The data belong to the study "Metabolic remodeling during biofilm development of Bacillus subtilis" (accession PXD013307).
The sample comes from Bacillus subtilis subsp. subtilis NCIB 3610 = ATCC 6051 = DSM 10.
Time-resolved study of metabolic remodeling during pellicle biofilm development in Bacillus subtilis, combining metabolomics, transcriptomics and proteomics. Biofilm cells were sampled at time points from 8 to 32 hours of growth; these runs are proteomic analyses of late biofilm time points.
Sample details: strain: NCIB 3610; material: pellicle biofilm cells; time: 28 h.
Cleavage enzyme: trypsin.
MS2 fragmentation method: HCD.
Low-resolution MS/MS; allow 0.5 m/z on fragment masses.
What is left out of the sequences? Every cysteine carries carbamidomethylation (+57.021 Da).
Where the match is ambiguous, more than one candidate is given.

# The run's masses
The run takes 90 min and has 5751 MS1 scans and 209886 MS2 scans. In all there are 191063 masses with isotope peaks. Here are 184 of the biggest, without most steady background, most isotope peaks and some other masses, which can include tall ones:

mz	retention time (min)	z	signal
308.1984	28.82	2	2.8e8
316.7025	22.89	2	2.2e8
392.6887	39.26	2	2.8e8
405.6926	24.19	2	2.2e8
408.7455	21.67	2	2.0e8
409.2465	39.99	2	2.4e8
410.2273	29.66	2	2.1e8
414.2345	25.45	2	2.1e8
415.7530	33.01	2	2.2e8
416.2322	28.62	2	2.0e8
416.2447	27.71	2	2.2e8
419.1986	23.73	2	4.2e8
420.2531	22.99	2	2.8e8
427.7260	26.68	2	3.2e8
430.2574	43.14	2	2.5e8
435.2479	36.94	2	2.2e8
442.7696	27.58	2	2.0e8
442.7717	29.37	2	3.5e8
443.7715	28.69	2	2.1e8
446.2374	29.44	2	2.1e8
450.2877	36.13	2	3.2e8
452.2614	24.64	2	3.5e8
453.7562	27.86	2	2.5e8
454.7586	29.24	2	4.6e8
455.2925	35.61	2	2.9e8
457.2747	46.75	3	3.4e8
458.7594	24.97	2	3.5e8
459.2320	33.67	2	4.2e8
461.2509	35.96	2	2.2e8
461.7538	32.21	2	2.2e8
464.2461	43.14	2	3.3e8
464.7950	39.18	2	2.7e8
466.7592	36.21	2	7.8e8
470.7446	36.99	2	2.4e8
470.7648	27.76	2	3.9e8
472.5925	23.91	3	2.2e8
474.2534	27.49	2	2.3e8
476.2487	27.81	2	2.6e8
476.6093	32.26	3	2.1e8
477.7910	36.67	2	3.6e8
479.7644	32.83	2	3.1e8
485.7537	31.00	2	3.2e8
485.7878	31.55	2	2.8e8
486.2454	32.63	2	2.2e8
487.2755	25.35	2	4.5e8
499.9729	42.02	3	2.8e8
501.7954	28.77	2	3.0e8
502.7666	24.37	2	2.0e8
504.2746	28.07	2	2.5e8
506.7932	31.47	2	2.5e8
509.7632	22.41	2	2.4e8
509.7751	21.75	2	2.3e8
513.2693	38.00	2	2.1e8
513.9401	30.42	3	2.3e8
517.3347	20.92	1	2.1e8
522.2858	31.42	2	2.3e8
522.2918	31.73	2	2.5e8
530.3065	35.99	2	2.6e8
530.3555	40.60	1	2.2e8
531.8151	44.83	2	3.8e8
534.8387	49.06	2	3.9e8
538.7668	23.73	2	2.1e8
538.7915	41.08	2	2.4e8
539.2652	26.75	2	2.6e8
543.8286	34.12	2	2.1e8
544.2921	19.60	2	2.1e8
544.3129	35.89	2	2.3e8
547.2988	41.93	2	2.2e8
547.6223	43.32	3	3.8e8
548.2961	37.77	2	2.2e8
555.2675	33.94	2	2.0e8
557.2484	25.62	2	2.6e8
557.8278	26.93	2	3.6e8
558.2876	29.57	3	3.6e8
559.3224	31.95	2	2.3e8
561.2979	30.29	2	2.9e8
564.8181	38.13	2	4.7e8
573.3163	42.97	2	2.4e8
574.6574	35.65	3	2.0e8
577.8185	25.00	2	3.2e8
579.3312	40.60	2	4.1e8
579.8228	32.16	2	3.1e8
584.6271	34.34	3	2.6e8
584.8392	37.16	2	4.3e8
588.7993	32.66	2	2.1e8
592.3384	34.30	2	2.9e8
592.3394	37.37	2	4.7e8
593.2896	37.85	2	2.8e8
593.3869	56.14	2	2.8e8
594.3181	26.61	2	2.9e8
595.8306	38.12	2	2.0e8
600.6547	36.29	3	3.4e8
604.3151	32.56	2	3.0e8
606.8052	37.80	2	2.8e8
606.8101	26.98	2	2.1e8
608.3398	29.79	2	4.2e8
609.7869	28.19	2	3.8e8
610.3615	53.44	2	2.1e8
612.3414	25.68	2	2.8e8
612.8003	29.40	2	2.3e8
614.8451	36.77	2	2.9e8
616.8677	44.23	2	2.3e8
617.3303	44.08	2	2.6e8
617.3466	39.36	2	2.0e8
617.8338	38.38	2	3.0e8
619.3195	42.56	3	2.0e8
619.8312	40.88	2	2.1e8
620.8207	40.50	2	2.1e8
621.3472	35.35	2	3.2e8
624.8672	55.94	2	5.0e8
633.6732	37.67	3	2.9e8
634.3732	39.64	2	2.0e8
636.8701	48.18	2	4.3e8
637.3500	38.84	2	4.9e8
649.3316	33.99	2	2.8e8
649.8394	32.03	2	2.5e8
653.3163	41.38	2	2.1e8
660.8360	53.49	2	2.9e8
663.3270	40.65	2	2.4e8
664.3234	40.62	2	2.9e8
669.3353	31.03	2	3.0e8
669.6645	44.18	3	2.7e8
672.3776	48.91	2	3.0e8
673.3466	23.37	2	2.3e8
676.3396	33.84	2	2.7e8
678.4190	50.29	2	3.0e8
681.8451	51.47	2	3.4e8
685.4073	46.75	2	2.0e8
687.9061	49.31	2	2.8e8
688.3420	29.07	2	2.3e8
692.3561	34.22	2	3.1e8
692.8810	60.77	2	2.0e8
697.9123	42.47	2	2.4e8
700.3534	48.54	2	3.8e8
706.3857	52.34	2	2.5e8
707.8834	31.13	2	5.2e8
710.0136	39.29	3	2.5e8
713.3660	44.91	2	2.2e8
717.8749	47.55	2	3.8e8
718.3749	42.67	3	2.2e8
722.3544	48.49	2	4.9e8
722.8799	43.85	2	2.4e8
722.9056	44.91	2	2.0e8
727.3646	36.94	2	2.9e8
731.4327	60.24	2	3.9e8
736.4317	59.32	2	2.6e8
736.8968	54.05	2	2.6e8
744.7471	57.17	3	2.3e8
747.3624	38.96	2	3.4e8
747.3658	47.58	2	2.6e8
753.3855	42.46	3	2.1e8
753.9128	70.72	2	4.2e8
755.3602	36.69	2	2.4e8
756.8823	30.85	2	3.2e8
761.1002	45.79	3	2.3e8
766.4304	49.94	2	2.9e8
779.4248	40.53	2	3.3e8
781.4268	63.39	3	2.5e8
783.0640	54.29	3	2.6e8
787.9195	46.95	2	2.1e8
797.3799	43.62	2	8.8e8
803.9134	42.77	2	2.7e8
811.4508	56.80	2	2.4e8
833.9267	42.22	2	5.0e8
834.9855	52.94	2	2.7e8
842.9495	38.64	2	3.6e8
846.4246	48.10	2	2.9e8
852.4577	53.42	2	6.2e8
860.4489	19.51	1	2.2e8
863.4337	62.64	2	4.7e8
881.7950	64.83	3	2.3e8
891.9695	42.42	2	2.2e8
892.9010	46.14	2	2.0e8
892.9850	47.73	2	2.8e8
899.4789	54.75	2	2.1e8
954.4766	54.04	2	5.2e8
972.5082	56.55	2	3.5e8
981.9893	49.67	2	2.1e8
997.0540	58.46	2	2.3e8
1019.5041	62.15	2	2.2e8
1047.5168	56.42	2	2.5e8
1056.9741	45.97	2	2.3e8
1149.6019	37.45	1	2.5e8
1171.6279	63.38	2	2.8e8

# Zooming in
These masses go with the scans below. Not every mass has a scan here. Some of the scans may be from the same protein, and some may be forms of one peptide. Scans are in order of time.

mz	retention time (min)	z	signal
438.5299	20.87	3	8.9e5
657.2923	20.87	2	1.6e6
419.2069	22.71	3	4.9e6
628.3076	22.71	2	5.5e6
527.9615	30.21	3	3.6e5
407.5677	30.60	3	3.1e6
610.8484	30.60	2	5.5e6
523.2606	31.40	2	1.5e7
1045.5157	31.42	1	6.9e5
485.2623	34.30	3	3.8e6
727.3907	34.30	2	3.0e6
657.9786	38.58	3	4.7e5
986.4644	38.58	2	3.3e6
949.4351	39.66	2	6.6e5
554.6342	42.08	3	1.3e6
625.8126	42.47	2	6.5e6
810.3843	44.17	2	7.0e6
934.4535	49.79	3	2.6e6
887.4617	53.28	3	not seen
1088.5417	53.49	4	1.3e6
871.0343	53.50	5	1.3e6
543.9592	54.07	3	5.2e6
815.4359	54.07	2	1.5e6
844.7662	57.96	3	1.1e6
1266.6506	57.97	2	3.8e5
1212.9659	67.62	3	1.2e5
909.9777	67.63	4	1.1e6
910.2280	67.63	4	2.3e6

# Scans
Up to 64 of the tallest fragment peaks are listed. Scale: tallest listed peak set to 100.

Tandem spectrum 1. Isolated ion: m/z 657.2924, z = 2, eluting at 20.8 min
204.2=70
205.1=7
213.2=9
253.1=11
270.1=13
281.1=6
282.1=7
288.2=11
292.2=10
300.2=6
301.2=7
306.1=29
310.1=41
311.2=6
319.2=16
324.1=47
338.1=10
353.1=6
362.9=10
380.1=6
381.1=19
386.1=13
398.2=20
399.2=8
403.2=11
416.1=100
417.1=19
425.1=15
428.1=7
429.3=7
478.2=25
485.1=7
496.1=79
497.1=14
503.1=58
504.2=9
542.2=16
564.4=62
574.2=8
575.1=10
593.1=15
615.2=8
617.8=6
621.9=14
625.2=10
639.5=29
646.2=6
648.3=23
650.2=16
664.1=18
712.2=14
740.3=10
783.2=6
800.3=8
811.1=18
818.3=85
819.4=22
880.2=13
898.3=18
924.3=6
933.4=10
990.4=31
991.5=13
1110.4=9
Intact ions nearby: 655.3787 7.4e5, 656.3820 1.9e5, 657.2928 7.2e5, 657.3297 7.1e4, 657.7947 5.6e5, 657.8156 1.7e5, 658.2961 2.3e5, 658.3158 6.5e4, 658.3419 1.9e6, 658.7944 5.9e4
Proposed sequence: ADHGDPAFSPDGK
Confidence: almost certain, 99%
Source protein: Uncharacterized peptidase YuxL (yuxL, P39839)
Assigned peaks:
  204.2 y2
  319.2 y3
  416.1 y4
  503.1 y5
  650.2 y6
  818.3 y8
  933.4 y9
  990.4 y10
  564.4 y11^2+
  621.9 y12^2+
  324.1 b3
  381.1 b4
  496.1 b5
  593.1 b6
  664.1 b7
  811.1 b8
  898.3 b9
  1110.4 b11
  301.2 y3-18
  398.2 y4-18
  485.1 y5-18
  800.3 y8-18
  306.1 b3-18
  646.2 b7-18
  353.1 a4
  783.2 a8
  648.3 parent-18^2+
  417.1 y4 isotope
  497.1 b5 isotope
  504.2 y5 isotope
  819.4 y8 isotope
  991.5 y10 isotope

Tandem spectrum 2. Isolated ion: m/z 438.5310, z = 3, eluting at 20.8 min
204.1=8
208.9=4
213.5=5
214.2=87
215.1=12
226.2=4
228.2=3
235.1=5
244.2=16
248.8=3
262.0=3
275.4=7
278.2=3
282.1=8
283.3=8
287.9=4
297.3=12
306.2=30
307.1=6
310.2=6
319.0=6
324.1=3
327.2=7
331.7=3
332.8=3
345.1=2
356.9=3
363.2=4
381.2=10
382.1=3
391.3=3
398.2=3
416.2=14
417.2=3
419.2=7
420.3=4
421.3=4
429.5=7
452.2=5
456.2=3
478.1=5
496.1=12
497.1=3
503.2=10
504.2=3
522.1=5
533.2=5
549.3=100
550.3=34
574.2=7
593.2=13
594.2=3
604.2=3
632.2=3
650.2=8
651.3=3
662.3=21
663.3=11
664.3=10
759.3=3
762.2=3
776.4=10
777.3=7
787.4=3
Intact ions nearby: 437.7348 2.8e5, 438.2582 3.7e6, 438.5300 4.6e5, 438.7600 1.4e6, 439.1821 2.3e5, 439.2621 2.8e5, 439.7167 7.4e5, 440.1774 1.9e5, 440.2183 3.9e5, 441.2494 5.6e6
Same neutral mass as scan 1, in a different charge state and at about the same time. Recurring here: scan 1's b3, b4, b5, b6, y2, y4, y5 and y6.
Proposed sequence: ADHGDPAFSPDGK
Confidence: almost certain, 99%
Source protein: Uncharacterized peptidase YuxL (yuxL, P39839)
Assigned peaks:
  204.1 y2
  416.2 y4
  503.2 y5
  650.2 y6
  324.1 b3
  381.2 b4
  496.1 b5
  593.2 b6
  297.3 b6^2+
  398.2 y4-18
  306.2 b3-18
  478.1 b5-18
  382.1 b4 isotope
  417.2 y4 isotope
  497.1 b5 isotope
  504.2 y5 isotope
  594.2 b6 isotope
  651.3 y6 isotope

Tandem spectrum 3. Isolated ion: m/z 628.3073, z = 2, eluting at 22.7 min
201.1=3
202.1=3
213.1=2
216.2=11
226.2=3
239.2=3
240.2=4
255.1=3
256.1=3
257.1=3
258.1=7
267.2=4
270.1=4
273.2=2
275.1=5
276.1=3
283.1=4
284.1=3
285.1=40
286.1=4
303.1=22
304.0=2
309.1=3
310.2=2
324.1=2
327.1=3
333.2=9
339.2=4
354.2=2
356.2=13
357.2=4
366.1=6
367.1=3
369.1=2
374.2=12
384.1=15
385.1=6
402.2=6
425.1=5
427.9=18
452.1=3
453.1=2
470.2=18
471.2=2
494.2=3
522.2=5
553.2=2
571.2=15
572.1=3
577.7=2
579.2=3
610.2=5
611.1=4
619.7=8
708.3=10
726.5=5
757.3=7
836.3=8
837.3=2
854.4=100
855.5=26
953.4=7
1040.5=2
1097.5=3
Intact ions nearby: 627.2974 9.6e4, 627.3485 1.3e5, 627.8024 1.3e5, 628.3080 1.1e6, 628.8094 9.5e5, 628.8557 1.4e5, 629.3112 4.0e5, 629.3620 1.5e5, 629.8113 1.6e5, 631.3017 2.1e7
Proposed sequence: TGGSVPWTHGEK
Confidence: almost certain, 99%
Source protein: Uncharacterized peptidase YuxL (yuxL, P39839)
Assigned peaks:
  276.1 y2
  333.2 y3
  470.2 y4
  571.2 y5
  757.3 y6
  854.4 y7
  427.9 y7^2+
  953.4 y8
  1040.5 y9
  1097.5 y10
  577.7 y11^2+
  216.2 b3
  303.1 b4
  402.2 b5
  258.1 y2-18
  836.3 y7-18
  285.1 b4-18
  384.1 b5-18
  275.1 a4
  374.2 a5
  572.1 y5 isotope
  855.5 y7 isotope

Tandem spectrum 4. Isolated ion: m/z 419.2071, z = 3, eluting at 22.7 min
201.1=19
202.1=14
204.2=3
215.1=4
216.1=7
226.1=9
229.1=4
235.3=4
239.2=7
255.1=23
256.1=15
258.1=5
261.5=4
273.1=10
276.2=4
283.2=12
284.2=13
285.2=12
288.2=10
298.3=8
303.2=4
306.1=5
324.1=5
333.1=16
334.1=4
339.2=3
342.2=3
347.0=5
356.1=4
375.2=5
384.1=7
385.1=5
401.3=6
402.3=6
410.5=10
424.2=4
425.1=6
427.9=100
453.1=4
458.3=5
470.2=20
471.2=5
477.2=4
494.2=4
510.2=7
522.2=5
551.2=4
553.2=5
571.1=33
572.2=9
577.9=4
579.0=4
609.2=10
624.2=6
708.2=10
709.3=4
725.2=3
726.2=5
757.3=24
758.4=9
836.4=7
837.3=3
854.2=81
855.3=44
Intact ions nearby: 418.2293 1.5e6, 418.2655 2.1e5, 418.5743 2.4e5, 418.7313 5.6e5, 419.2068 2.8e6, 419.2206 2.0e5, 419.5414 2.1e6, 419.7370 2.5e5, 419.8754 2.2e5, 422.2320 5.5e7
Same neutral mass as scan 3, at another charge and at about the same time. The peaks in common include scan 3's y2, y3, y4, y5, y6, y7, y7^2+ and y11^2+.
Proposed sequence: TGGSVPWTHGEK
Confidence: almost certain, 99%
Source protein: Uncharacterized peptidase YuxL (yuxL, P39839)
Assigned peaks:
  276.2 y2
  333.1 y3
  470.2 y4
  571.1 y5
  757.3 y6
  854.2 y7
  427.9 y7^2+
  477.2 y8^2+
  577.9 y11^2+
  216.1 b3
  402.3 b5
  258.1 y2-18
  553.2 y5-18
  471.2 y4 isotope
  572.2 y5 isotope
  758.4 y6 isotope
  855.3 y7 isotope

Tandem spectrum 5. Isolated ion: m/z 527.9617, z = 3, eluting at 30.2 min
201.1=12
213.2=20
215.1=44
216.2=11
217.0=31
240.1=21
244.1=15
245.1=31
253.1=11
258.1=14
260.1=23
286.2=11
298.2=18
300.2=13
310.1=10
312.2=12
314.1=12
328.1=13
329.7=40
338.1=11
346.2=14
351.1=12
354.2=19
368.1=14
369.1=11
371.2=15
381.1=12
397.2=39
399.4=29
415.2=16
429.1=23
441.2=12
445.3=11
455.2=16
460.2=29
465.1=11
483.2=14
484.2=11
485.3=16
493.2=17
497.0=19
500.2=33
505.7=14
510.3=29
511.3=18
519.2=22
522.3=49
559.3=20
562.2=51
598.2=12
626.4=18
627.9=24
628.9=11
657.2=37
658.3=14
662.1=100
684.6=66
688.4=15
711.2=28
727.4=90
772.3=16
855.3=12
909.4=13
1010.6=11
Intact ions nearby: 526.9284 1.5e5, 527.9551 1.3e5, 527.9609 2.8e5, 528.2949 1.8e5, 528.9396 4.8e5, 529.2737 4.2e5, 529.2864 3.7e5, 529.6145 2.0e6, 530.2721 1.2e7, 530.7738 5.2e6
Proposed sequence: TIIMITHDPDVAKK
Confidence: almost certain, 99%
Source protein: Uncharacterized ABC transporter ATP-binding protein YvrO (yvrO, O34979)
Assigned peaks:
  346.2 y3
  445.3 y4
  657.2 y6
  772.3 y7
  909.4 y8
  455.2 y8^2+
  1010.6 y9
  505.7 y9^2+
  562.2 y10^2+
  627.9 y11^2+
  684.6 y12^2+
  215.1 b2
  441.2 b4-18
  300.2 a3
  258.1 y2-17 or y7^3+
  328.1 b3 or y3-18
  522.3 parent-18^3+
  658.3 y6 isotope

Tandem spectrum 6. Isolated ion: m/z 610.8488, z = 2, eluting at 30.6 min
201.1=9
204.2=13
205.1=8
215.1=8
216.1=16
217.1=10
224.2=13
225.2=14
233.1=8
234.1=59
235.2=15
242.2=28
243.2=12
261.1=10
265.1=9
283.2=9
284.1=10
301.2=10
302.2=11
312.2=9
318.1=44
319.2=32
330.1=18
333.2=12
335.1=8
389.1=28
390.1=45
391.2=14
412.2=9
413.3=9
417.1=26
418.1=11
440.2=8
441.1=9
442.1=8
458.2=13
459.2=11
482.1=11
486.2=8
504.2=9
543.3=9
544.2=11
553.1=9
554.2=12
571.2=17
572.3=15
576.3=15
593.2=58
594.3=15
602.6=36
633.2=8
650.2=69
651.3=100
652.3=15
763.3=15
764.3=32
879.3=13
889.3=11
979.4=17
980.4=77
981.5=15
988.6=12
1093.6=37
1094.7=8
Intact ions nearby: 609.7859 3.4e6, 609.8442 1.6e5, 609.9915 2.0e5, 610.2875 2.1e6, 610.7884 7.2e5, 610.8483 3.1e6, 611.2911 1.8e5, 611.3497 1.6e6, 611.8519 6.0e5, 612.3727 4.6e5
Proposed sequence: KLTDIPYGVSK
Confidence: almost certain, 99%
Source protein: Uncharacterized peptidase YuxL (yuxL, P39839)
Assigned peaks:
  234.1 y2
  333.2 y3
  390.1 y4
  650.2 y6
  763.3 y7
  979.4 y9
  242.2 b2
  458.2 b4
  571.2 b5
  633.2 y6-17
  440.2 b4-18
  441.1 b4-17
  554.2 b5-17
  651.3 b6-17
  543.3 a5
  553.1 y5 or b5-18
  602.6 parent-17^2+
  391.2 y4 isotope
  652.3 b6-17 isotope

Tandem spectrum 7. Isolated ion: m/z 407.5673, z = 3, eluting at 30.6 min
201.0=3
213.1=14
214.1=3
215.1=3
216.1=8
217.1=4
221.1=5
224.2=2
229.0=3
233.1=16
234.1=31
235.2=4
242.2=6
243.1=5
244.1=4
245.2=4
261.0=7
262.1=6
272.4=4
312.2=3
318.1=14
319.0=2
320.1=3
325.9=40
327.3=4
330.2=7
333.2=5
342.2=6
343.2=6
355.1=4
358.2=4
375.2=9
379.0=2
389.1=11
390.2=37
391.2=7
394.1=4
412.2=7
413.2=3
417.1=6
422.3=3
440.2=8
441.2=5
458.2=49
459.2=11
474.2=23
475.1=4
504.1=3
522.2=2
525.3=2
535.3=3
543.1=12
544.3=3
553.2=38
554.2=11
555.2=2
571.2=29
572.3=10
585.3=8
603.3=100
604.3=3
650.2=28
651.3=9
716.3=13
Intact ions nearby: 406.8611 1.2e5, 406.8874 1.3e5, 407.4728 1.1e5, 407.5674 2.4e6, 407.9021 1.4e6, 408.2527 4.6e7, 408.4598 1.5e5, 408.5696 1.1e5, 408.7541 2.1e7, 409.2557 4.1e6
Same neutral mass as scan 6, at another charge and at about the same time. The peaks in common include scan 6's b2, b4, b5, y2, y3, y4 and y6.
Proposed sequence: KLTDIPYGVSK
Confidence: almost certain, 99%
Source protein: Uncharacterized peptidase YuxL (yuxL, P39839)
Assigned peaks:
  234.1 y2
  333.2 y3
  390.2 y4
  553.2 y5
  650.2 y6
  325.9 y6^2+
  242.2 b2
  343.2 b3
  458.2 b4
  571.2 b5
  391.2 y4 isotope
  459.2 b4 isotope
  554.2 y5 isotope
  572.3 b5 isotope
  651.3 y6 isotope

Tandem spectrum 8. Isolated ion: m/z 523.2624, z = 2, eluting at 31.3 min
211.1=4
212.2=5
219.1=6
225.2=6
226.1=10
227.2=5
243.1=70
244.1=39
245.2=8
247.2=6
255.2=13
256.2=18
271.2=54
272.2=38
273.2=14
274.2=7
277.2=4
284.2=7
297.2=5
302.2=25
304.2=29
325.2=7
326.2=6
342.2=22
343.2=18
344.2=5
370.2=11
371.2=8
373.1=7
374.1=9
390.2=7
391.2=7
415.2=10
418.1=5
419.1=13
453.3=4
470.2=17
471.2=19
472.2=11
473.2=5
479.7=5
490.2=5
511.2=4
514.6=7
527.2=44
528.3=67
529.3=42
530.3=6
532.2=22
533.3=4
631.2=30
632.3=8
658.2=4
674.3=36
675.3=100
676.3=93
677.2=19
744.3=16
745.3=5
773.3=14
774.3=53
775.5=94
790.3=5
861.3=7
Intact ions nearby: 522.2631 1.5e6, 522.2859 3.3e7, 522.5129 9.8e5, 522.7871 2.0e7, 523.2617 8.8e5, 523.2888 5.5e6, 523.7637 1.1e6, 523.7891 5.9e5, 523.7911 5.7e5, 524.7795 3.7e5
Proposed sequence: DGELVLDER
Confidence: highly likely, 90%
Source protein: Uncharacterized ABC transporter ATP-binding protein YvrO (yvrO, O34979)
Assigned peaks:
  304.2 y2
  419.1 y3
  532.2 y4
  631.2 y5
  744.3 y6
  302.2 b3
  415.2 b4
  533.3 y4 isotope
  632.3 y5 isotope
  745.3 y6 isotope

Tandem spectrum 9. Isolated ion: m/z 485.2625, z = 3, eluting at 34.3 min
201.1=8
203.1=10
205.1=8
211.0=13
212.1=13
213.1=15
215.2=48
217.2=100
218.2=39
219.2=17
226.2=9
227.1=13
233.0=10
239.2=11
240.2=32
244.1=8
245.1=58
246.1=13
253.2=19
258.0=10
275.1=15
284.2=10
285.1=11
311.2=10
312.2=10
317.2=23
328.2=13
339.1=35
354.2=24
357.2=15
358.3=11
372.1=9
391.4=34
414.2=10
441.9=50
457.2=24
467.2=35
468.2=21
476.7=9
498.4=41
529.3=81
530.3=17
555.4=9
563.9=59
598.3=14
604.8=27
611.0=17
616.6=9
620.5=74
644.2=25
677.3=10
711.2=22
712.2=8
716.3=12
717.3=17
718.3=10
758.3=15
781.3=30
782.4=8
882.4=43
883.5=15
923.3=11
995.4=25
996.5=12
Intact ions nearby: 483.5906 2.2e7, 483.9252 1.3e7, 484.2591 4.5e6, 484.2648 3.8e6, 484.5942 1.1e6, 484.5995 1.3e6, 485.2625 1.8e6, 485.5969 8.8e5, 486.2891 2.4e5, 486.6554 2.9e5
Relative to scan 5, the neutral mass is about 128.10 Da lighter. Recurring here: that scan's b2. Shifted by that mass, divided by the ion's charge: scan 5's y4 to 317.2 (y3 here), y6 to 529.3 (y5 here), y7 to 644.2 (y6 here), y8 to 781.3 (y7 here), y8^2+ to 391.4 (y7^2+ here).
Proposed sequence: TIIMITHDPDVAK
Confidence: almost certain, 99%
Source protein: Uncharacterized ABC transporter ATP-binding protein YvrO (yvrO, O34979)
Assigned peaks:
  317.2 y3
  529.3 y5
  644.2 y6
  781.3 y7
  391.4 y7^2+
  882.4 y8
  441.9 y8^2+
  995.4 y9
  498.4 y9^2+
  563.9 y10^2+
  620.5 y11^2+
  677.3 y12^2+
  215.2 b2
  328.2 b3
  201.1 y2-17
  414.2 y4-18 or y11^3+
  530.3 y5 isotope
  782.4 y7 isotope
  883.5 y8 isotope
  996.5 y9 isotope

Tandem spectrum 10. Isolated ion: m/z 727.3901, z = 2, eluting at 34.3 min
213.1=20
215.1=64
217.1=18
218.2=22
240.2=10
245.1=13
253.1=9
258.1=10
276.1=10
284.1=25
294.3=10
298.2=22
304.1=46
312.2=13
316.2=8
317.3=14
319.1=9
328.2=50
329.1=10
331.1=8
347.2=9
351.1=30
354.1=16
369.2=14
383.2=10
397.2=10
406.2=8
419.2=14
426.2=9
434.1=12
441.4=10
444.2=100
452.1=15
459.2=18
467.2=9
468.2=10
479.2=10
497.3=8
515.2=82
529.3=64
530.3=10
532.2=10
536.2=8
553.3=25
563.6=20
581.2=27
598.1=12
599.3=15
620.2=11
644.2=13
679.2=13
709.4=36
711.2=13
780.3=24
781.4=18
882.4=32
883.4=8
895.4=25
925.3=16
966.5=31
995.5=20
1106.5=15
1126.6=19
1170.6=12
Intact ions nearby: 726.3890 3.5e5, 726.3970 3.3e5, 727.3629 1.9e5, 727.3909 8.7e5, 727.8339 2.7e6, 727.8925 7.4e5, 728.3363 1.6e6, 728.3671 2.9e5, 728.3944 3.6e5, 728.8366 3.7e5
Same neutral mass as scan 9, in a different charge state and at about the same time. The peaks in common include that scan's b2, b3, y3, y5, y6, y7, y8 and y9.
Proposed sequence: TIIMITHDPDVAK
Confidence: almost certain, 99%
Source protein: Uncharacterized ABC transporter ATP-binding protein YvrO (yvrO, O34979)
Assigned peaks:
  218.2 y2
  317.3 y3
  529.3 y5
  644.2 y6
  781.4 y7
  882.4 y8
  995.5 y9
  1126.6 y10
  215.1 b2
  328.2 b3
  459.2 b4
  925.3 b8
  530.3 y5 isotope
  883.4 y8 isotope

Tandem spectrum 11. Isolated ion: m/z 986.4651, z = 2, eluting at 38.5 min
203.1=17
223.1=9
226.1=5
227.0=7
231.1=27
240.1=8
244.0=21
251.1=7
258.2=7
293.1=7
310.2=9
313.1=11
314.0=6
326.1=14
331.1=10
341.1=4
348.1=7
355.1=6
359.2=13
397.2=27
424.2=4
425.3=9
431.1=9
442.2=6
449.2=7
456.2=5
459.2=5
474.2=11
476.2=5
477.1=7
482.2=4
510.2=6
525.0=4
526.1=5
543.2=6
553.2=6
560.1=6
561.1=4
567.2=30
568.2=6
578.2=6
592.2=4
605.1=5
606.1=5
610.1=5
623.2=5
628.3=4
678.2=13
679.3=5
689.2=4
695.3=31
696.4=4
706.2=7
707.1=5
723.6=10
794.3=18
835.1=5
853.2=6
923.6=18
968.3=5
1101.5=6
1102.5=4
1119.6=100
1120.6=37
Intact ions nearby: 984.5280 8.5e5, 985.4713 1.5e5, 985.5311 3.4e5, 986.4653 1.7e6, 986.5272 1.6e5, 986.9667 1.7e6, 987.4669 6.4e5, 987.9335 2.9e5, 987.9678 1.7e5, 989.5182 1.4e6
Proposed sequence: TEQDSYEPVEVQGLSYK
Confidence: almost certain, 99%
Source protein: Uncharacterized peptidase YuxL (yuxL, P39839)
Assigned peaks:
  310.2 y2
  397.2 y3
  510.2 y4
  567.2 y5
  695.3 y6
  794.3 y7
  923.6 y8
  1119.6 y10
  231.1 b2
  359.2 b3
  474.2 b4
  853.2 b7
  293.1 y2-17
  1101.5 y10-18
  341.1 b3-18
  456.2 b4-18
  543.2 b5-18
  203.1 a2
  331.1 a3
  568.2 y5 isotope
  1120.6 y10 isotope

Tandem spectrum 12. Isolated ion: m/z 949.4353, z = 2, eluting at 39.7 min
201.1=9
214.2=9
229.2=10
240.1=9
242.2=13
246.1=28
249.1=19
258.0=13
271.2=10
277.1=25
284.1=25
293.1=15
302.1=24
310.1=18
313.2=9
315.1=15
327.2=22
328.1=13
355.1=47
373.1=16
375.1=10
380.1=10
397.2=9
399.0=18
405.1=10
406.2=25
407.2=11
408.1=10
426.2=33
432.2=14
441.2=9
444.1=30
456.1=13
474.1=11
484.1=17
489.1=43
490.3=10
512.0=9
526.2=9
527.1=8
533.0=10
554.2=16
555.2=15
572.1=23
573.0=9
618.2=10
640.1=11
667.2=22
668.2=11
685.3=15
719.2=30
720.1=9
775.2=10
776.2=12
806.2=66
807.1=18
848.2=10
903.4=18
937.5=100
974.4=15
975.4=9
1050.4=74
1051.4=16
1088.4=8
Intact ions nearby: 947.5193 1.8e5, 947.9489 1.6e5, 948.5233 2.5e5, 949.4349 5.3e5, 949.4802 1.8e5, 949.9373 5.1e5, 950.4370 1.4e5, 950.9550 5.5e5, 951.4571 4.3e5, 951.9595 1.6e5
Proposed sequence: EGDAAQLYIMSTEGGEAR
Confidence: almost certain, 99%
Source protein: Uncharacterized peptidase YuxL (yuxL, P39839)
Assigned peaks:
  246.1 y2
  375.1 y3
  432.2 y4
  489.1 y5
  618.2 y6
  719.2 y7
  806.2 y8
  937.5 y9
  1050.4 y10
  302.1 b3
  373.1 b4
  444.1 b5
  572.1 b6
  685.3 b7
  848.2 b8
  284.1 b3-18
  355.1 b4-18
  426.2 b5-18
  554.2 b6-18
  667.2 b7-18
  490.3 y5 isotope
  573.0 b6 isotope
  720.1 y7 isotope
  807.1 y8 isotope
  1051.4 y10 isotope

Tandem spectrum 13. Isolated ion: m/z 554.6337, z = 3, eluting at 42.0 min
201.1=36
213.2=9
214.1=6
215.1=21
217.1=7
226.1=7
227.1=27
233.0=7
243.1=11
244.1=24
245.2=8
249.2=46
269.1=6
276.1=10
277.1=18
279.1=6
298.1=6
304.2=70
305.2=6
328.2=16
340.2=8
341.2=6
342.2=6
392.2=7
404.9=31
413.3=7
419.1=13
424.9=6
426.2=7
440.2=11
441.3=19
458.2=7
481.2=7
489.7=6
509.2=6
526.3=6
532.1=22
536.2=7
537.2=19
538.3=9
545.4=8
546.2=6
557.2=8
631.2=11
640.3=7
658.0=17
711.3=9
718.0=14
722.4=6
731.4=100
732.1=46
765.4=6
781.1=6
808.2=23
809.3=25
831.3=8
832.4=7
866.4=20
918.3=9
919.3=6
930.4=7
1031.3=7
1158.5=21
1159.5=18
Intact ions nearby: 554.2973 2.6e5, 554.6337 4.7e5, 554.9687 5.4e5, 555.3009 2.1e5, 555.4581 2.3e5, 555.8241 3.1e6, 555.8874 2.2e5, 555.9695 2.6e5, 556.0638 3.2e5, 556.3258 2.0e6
Against scan 8, the neutral mass is about 616.37 Da heavier. The peaks in common include that scan's y2, y3, y4 and y5. Moved by the same mass: that scan's b3 to 918.3 (b8 here), b4 to 1031.3 (b9 here).
Proposed sequence: TVFIRDGELVLDER
Confidence: almost certain, 99%
Source protein: Uncharacterized ABC transporter ATP-binding protein YvrO (yvrO, O34979)
Assigned peaks:
  304.2 y2
  419.1 y3
  532.1 y4
  631.2 y5
  930.4 y8
  658.0 y11^2+
  731.4 y12^2+
  781.1 y13^2+
  201.1 b2
  918.3 b8
  1031.3 b9
  557.2 b10-17^2+ or b10-18^2+
  919.3 b8 isotope

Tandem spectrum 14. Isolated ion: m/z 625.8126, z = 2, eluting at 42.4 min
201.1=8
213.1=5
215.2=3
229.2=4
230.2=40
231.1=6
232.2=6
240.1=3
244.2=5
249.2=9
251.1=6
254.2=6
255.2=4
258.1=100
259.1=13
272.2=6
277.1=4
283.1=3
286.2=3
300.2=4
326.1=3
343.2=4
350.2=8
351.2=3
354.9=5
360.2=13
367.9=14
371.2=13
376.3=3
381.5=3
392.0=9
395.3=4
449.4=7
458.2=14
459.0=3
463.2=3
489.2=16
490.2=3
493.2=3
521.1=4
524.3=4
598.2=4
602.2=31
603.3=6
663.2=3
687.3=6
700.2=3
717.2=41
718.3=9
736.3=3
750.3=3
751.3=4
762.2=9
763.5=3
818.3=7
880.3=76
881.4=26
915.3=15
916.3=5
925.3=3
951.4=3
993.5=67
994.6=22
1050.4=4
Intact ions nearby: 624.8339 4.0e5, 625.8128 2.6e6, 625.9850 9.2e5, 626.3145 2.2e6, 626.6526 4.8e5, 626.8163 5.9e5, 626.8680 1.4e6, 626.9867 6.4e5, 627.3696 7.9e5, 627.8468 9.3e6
Proposed sequence: AWLYDIEQGR
Confidence: almost certain, 99%
Source protein: Uncharacterized peptidase YuxL (yuxL, P39839)
Assigned peaks:
  360.2 y3
  489.2 y4
  602.2 y5
  717.2 y6
  880.3 y7
  993.5 y8
  258.1 b2
  371.2 b3
  762.2 b6
  240.1 b2-18
  230.2 a2
  490.2 y4 isotope
  603.3 y5 isotope
  718.3 y6 isotope
  881.4 y7 isotope
  994.6 y8 isotope

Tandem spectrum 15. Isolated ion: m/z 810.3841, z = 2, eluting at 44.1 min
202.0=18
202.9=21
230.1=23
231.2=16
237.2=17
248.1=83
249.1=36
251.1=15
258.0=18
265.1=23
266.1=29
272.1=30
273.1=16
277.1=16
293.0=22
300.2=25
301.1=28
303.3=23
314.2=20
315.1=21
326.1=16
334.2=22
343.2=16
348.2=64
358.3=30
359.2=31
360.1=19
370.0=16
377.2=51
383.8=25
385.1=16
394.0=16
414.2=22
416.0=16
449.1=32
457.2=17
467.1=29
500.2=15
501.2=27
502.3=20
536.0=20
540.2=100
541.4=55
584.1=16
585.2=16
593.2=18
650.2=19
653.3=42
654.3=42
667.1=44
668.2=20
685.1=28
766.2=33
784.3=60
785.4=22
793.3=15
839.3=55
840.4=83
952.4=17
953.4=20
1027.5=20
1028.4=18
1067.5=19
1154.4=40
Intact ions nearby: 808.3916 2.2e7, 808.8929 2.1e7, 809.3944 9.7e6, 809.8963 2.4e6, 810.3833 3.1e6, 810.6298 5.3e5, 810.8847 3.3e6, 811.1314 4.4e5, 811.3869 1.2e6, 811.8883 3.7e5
Proposed sequence: DSYTSNIWIYETK
Confidence: almost certain, 99%
Source protein: Uncharacterized peptidase YuxL (yuxL, P39839)
Assigned peaks:
  248.1 y2
  377.2 y3
  540.2 y4
  653.3 y5
  839.3 y6
  952.4 y7
  202.9 b2
  467.1 b4
  230.1 y2-18
  348.2 b3-18
  449.1 b4-18
  650.2 b6-18

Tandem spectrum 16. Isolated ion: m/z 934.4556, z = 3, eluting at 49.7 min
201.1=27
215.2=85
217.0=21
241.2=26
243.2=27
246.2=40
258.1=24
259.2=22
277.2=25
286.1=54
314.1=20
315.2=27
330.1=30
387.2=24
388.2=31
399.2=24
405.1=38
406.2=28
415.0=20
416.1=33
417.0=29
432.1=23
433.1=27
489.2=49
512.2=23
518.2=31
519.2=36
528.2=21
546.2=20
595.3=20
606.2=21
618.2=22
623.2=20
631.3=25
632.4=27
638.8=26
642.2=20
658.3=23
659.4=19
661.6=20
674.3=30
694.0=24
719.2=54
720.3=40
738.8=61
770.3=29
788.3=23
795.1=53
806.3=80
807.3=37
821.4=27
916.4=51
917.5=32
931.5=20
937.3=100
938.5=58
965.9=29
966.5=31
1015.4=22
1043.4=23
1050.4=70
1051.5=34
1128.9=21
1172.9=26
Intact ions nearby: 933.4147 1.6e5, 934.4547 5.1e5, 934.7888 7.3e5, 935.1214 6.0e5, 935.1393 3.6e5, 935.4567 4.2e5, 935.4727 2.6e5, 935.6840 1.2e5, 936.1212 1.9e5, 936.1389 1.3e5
Against scan 12, this peptide measures about 903.49 Da heavier. The peaks in common include scan 12's y2, y4, y5, y6, y7, y8, y9 and y10.
Proposed sequence: TLAFISDREGDAAQLYIMSTEGGEAR
Confidence: almost certain, 99%
Source protein: Uncharacterized peptidase YuxL (yuxL, P39839)
Assigned peaks:
  246.2 y2
  432.1 y4
  489.2 y5
  618.2 y6
  719.2 y7
  806.3 y8
  937.3 y9
  1050.4 y10
  1128.9 y21^2+
  215.2 b2
  286.1 b3
  433.1 b4
  638.8 b12^2+
  674.3 b13^2+
  738.8 b14^2+
  795.1 b15^2+
  788.3 y8-18
  528.2 b5-18
  1015.4 b9-18
  258.1 a3
  546.2 b5 or b10^2+
  807.3 y8 isotope
  938.5 y9 isotope
  1051.5 y10 isotope

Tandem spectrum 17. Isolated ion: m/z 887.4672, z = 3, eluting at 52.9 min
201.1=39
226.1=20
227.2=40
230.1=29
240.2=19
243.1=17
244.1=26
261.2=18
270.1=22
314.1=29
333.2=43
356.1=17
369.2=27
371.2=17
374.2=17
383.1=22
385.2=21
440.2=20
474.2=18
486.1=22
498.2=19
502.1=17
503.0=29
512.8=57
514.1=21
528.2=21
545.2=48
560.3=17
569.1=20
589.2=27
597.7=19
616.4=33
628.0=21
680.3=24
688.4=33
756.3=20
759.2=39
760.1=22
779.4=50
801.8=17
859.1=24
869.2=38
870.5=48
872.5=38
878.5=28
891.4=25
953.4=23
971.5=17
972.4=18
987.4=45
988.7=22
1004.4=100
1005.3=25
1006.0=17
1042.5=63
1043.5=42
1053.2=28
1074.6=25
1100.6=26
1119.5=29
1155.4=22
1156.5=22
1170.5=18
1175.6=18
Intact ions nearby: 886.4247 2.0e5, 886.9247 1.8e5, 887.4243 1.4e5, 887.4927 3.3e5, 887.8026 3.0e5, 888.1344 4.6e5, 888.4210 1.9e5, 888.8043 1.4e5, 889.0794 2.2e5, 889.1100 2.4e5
Proposed sequence: KLITADDITAIVSVTDPQYAPDGTR
Confidence: highly likely, 90%
Source protein: Uncharacterized peptidase YuxL (yuxL, P39839)
Assigned peaks:
  333.2 y3
  545.2 y5
  616.4 y6
  779.4 y7
  1004.4 y9
  1119.5 y10
  560.3 y10^2+
  870.5 b8
  971.5 b9
  1042.5 b10
  628.0 b12^2+
  1005.3 y9 isotope
  1043.5 b10 isotope

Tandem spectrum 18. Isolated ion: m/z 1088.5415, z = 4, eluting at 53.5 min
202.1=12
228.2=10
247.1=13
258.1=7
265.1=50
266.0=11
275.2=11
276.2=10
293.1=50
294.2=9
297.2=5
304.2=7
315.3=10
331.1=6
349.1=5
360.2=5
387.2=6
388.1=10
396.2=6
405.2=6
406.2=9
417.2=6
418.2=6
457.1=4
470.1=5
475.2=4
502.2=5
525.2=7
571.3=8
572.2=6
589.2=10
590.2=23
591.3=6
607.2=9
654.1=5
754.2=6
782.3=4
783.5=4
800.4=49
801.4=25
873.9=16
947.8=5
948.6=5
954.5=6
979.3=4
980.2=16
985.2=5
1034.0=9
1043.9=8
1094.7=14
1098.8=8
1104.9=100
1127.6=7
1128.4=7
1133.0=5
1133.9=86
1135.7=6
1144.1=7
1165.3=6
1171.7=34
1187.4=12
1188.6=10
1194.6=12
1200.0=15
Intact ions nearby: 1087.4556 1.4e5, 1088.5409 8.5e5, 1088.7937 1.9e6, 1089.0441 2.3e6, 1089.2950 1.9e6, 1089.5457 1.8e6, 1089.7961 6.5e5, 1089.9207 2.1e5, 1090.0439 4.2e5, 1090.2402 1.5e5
Proposed sequence: EYINSFSLSPDEQHFIASVTKPDRPSELYSIPLGQEEK
Confidence: highly likely, 90%
Source protein: Uncharacterized peptidase YuxL (yuxL, P39839)
Assigned peaks:
  276.2 y2
  405.2 y3
  800.4 y7
  1187.4 y21^2+
  1200.0 y32^3+
  293.1 b2
  406.2 b3
  607.2 b5
  954.5 b8
  258.1 y2-18
  387.2 y3-18
  782.3 y7-18
  275.2 b2-18
  502.2 b4-18
  589.2 b5-18
  265.1 a2
  388.1 b3-18 or y3-17
  590.2 y5 or b5-17
  1034.0 b18^2+ or y27^3+
  801.4 y7 isotope

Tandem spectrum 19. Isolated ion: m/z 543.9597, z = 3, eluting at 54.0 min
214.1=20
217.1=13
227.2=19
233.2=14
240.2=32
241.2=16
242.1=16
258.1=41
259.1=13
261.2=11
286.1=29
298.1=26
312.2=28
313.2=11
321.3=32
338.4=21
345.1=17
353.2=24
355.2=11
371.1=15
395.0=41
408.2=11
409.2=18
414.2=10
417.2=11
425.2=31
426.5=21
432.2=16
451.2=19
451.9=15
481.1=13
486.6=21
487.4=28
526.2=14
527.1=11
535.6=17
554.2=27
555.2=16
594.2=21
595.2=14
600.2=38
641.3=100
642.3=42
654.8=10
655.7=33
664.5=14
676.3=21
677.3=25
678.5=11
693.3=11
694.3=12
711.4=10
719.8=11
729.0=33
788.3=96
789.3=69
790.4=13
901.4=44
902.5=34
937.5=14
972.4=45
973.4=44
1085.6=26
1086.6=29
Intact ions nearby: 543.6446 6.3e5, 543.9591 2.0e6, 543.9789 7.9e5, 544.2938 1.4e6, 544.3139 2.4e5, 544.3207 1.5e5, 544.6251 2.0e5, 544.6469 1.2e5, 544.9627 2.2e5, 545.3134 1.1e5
Proposed sequence: SSEQILALFSELHR
Confidence: almost certain, 99%
Source protein: Uncharacterized ABC transporter ATP-binding protein YvrO (yvrO, O34979)
Assigned peaks:
  312.2 y2
  425.2 y3
  554.2 y4
  641.3 y5
  321.3 y5^2+
  788.3 y6
  901.4 y7
  451.2 y7^2+
  972.4 y8
  1085.6 y9
  600.2 y10^2+
  432.2 b4
  594.2 b11-18^2+
  642.3 y5 isotope

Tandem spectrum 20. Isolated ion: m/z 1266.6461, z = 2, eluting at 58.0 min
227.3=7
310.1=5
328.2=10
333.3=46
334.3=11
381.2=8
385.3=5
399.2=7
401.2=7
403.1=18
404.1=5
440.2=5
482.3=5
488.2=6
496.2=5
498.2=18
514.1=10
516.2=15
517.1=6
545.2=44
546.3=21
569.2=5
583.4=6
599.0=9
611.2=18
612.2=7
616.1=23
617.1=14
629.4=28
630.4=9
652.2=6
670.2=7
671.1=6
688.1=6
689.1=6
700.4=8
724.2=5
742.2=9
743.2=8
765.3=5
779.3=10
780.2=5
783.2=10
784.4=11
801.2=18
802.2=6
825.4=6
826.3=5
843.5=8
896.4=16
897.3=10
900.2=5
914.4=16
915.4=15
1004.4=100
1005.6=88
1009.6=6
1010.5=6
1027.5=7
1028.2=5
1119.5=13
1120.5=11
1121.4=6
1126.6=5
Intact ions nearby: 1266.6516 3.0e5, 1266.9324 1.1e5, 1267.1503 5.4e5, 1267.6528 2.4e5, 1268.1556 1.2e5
Compared with scan 17, the neutral mass is about 128.10 Da lighter. Shared peaks include scan 17's y3, y5, y6, y7, y9 and y10. Shifted by that mass: that scan's b8 to 742.2 (b7 here), b9 to 843.5 (b8 here), b10 to 914.4 (b9 here).
Proposed sequence: LITADDITAIVSVTDPQYAPDGTR
Confidence: almost certain, 99%
Source protein: Uncharacterized peptidase YuxL (yuxL, P39839)
Assigned peaks:
  333.3 y3
  545.2 y5
  616.1 y6
  779.3 y7
  1004.4 y9
  1119.5 y10
  328.2 b3
  399.2 b4
  514.1 b5
  629.4 b6
  742.2 b7
  843.5 b8
  914.4 b9
  1027.5 b10
  1126.6 b11
  310.1 b3-18
  381.2 b4-18
  496.2 b5-18
  611.2 b6-18
  825.4 b8-18
  896.4 b9-18
  1009.6 b10-18
  546.3 y5 isotope
  630.4 b6 isotope
  780.2 y7 isotope
  897.3 b9-18 isotope
  1120.5 y10 isotope

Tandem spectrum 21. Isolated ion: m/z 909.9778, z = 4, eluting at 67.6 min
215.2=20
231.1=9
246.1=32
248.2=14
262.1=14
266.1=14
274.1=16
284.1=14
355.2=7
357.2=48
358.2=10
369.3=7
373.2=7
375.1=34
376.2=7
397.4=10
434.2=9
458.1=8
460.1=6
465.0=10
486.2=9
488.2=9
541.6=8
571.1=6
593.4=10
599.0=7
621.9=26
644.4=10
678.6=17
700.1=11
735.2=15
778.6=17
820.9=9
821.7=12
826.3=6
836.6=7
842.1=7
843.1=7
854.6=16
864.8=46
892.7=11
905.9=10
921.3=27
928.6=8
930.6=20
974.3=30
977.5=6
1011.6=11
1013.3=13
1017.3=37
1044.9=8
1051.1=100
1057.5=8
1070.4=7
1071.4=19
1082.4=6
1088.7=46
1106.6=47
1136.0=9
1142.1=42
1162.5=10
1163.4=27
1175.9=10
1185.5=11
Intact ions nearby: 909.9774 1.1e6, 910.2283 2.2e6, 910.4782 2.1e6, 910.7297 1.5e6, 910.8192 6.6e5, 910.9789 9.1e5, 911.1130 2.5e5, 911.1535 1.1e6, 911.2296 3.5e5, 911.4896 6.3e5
Proposed sequence: LTCLTEMLDVHLADALIGDSLIGGAEQRPIWTK
Confidence: almost certain, 99%
Source protein: Uncharacterized peptidase YuxL (yuxL, P39839)
Assigned peaks:
  248.2 y2
  434.2 y3
  644.4 y5
  928.6 y7
  465.0 y7^2+
  1057.5 y8
  1185.5 y10
  593.4 y10^2+
  621.9 y11^2+
  678.6 y12^2+
  735.2 y13^2+
  778.6 y14^2+
  864.8 y16^2+
  921.3 y17^2+
  977.5 y18^2+
  1013.3 y19^2+
  1070.4 y20^2+
  1106.6 y21^2+
  1162.5 y22^2+
  892.7 y25^3+
  1017.3 y28^3+
  1088.7 y30^3+
  215.2 b2
  375.1 b3
  488.2 b4
  231.1 y2-17
  357.2 b3-18
  358.2 b3-18 isotope
  376.2 b3 isotope

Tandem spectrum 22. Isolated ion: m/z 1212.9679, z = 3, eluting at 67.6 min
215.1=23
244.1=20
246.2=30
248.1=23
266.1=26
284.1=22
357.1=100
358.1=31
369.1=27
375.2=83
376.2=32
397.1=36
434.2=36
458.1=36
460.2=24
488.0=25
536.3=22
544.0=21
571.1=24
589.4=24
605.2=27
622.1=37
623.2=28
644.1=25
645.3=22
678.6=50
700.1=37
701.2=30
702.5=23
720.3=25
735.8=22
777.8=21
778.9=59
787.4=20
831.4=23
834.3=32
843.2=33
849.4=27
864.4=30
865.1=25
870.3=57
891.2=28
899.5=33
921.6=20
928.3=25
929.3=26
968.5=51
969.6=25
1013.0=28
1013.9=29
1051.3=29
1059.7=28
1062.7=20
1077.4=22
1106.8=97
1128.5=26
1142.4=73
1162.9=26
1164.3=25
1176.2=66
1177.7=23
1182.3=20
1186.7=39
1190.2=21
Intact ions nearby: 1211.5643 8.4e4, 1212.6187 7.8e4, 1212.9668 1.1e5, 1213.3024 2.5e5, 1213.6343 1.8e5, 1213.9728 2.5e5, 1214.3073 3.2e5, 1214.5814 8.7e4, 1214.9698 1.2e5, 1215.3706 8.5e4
Same neutral mass as scan 21, at another charge and at about the same time. Shared peaks include that scan's b3, y2, y3, y7, y12^2+, y16^2+, y19^2+ and y22^2+.
Proposed sequence: LTCLTEMLDVHLADALIGDSLIGGAEQRPIWTK
Confidence: almost certain, 99%
Source protein: Uncharacterized peptidase YuxL (yuxL, P39839)
Assigned peaks:
  248.1 y2
  434.2 y3
  928.3 y7
  1128.5 y9
  678.6 y12^2+
  864.4 y16^2+
  1013.0 y19^2+
  1162.9 y22^2+
  215.1 b2
  375.2 b3
  589.4 b5
  849.4 b7
  1077.4 b9
  357.1 b3-18
  831.4 b7-18
  460.2 a4
  358.1 b3-18 isotope

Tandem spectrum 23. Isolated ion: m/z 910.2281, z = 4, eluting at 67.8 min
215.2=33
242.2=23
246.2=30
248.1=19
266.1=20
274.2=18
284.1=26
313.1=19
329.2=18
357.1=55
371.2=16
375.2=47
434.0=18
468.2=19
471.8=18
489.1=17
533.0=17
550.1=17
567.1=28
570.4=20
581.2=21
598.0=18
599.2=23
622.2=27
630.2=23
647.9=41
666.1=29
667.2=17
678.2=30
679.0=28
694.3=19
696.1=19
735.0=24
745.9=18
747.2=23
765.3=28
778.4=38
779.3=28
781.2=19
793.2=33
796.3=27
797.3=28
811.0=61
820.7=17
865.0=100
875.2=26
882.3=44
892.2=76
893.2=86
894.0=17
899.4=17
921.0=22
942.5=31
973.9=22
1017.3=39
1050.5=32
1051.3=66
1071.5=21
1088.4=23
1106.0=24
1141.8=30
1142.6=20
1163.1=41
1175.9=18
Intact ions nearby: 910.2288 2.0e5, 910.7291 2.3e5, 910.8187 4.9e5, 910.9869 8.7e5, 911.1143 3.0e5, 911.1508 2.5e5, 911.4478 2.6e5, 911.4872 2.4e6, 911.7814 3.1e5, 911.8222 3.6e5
Proposed sequence: LTCLTEMLDVHLADALIGDSLIGGAEQRPIWTK at M+1
Confidence: highly likely, 90%
Source protein: Uncharacterized peptidase YuxL (yuxL, P39839)
Assigned peaks:
  248.1 y2
  274.2 y4^2+
  735.0 y13^2+
  778.4 y14^2+
  921.0 y17^2+
  1106.0 y21^2+
  1088.4 y30^3+
  215.2 b2
  375.2 b3
  899.4 b16^2+
  357.1 b3-18
  1141.8 b21^2+ or y31^3+

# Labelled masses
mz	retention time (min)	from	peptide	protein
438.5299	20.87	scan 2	ADHGDPAFSPDGK	yuxL
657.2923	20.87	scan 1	ADHGDPAFSPDGK	yuxL
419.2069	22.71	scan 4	TGGSVPWTHGEK	yuxL
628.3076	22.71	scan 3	TGGSVPWTHGEK	yuxL
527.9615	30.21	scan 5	TIIMITHDPDVAKK	yvrO
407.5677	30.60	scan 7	KLTDIPYGVSK	yuxL
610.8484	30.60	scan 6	KLTDIPYGVSK	yuxL
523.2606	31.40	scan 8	DGELVLDER	yvrO
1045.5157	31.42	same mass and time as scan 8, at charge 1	DGELVLDER	yvrO
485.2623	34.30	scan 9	TIIMITHDPDVAK	yvrO
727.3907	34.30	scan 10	TIIMITHDPDVAK	yvrO
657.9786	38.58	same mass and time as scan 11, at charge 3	TEQDSYEPVEVQGLSYK	yuxL
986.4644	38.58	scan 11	TEQDSYEPVEVQGLSYK	yuxL
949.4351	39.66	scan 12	EGDAAQLYIMSTEGGEAR	yuxL
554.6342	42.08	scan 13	TVFIRDGELVLDER	yvrO
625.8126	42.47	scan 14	AWLYDIEQGR	yuxL
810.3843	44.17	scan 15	DSYTSNIWIYETK	yuxL
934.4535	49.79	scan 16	TLAFISDREGDAAQLYIMSTEGGEAR	yuxL
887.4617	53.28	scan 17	KLITADDITAIVSVTDPQYAPDGTR	yuxL
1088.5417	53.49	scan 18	EYINSFSLSPDEQHFIASVTKPDRPSELYSIPLGQEEK	yuxL
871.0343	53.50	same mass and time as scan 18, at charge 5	EYINSFSLSPDEQHFIASVTKPDRPSELYSIPLGQEEK	yuxL
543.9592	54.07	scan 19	SSEQILALFSELHR	yvrO
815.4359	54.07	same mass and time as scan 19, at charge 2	SSEQILALFSELHR	yvrO
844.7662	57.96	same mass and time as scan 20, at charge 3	LITADDITAIVSVTDPQYAPDGTR	yuxL
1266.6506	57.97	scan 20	LITADDITAIVSVTDPQYAPDGTR	yuxL
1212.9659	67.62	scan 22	LTCLTEMLDVHLADALIGDSLIGGAEQRPIWTK	yuxL
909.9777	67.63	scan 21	LTCLTEMLDVHLADALIGDSLIGGAEQRPIWTK	yuxL
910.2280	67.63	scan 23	LTCLTEMLDVHLADALIGDSLIGGAEQRPIWTK at M+1	yuxL

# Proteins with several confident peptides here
- Scans 1, 2, 3, 4, 6, 7, 11, 12, 14, 15, 16, 17, 18, 20, 21, 22 and 23: 12 peptides of Uncharacterized peptidase YuxL (yuxL, P39839). These scans cover residues 3-27, 40-64, 77-113, 141-157, 189-201, 270-312 and 346-383 of its 657 residues.
- Scans 5, 8, 9, 10, 13 and 19: 5 peptides of Uncharacterized ABC transporter ATP-binding protein YvrO (yvrO, O34979). These scans cover residues 176-189, 193-206 and 210-223 of its 229 residues.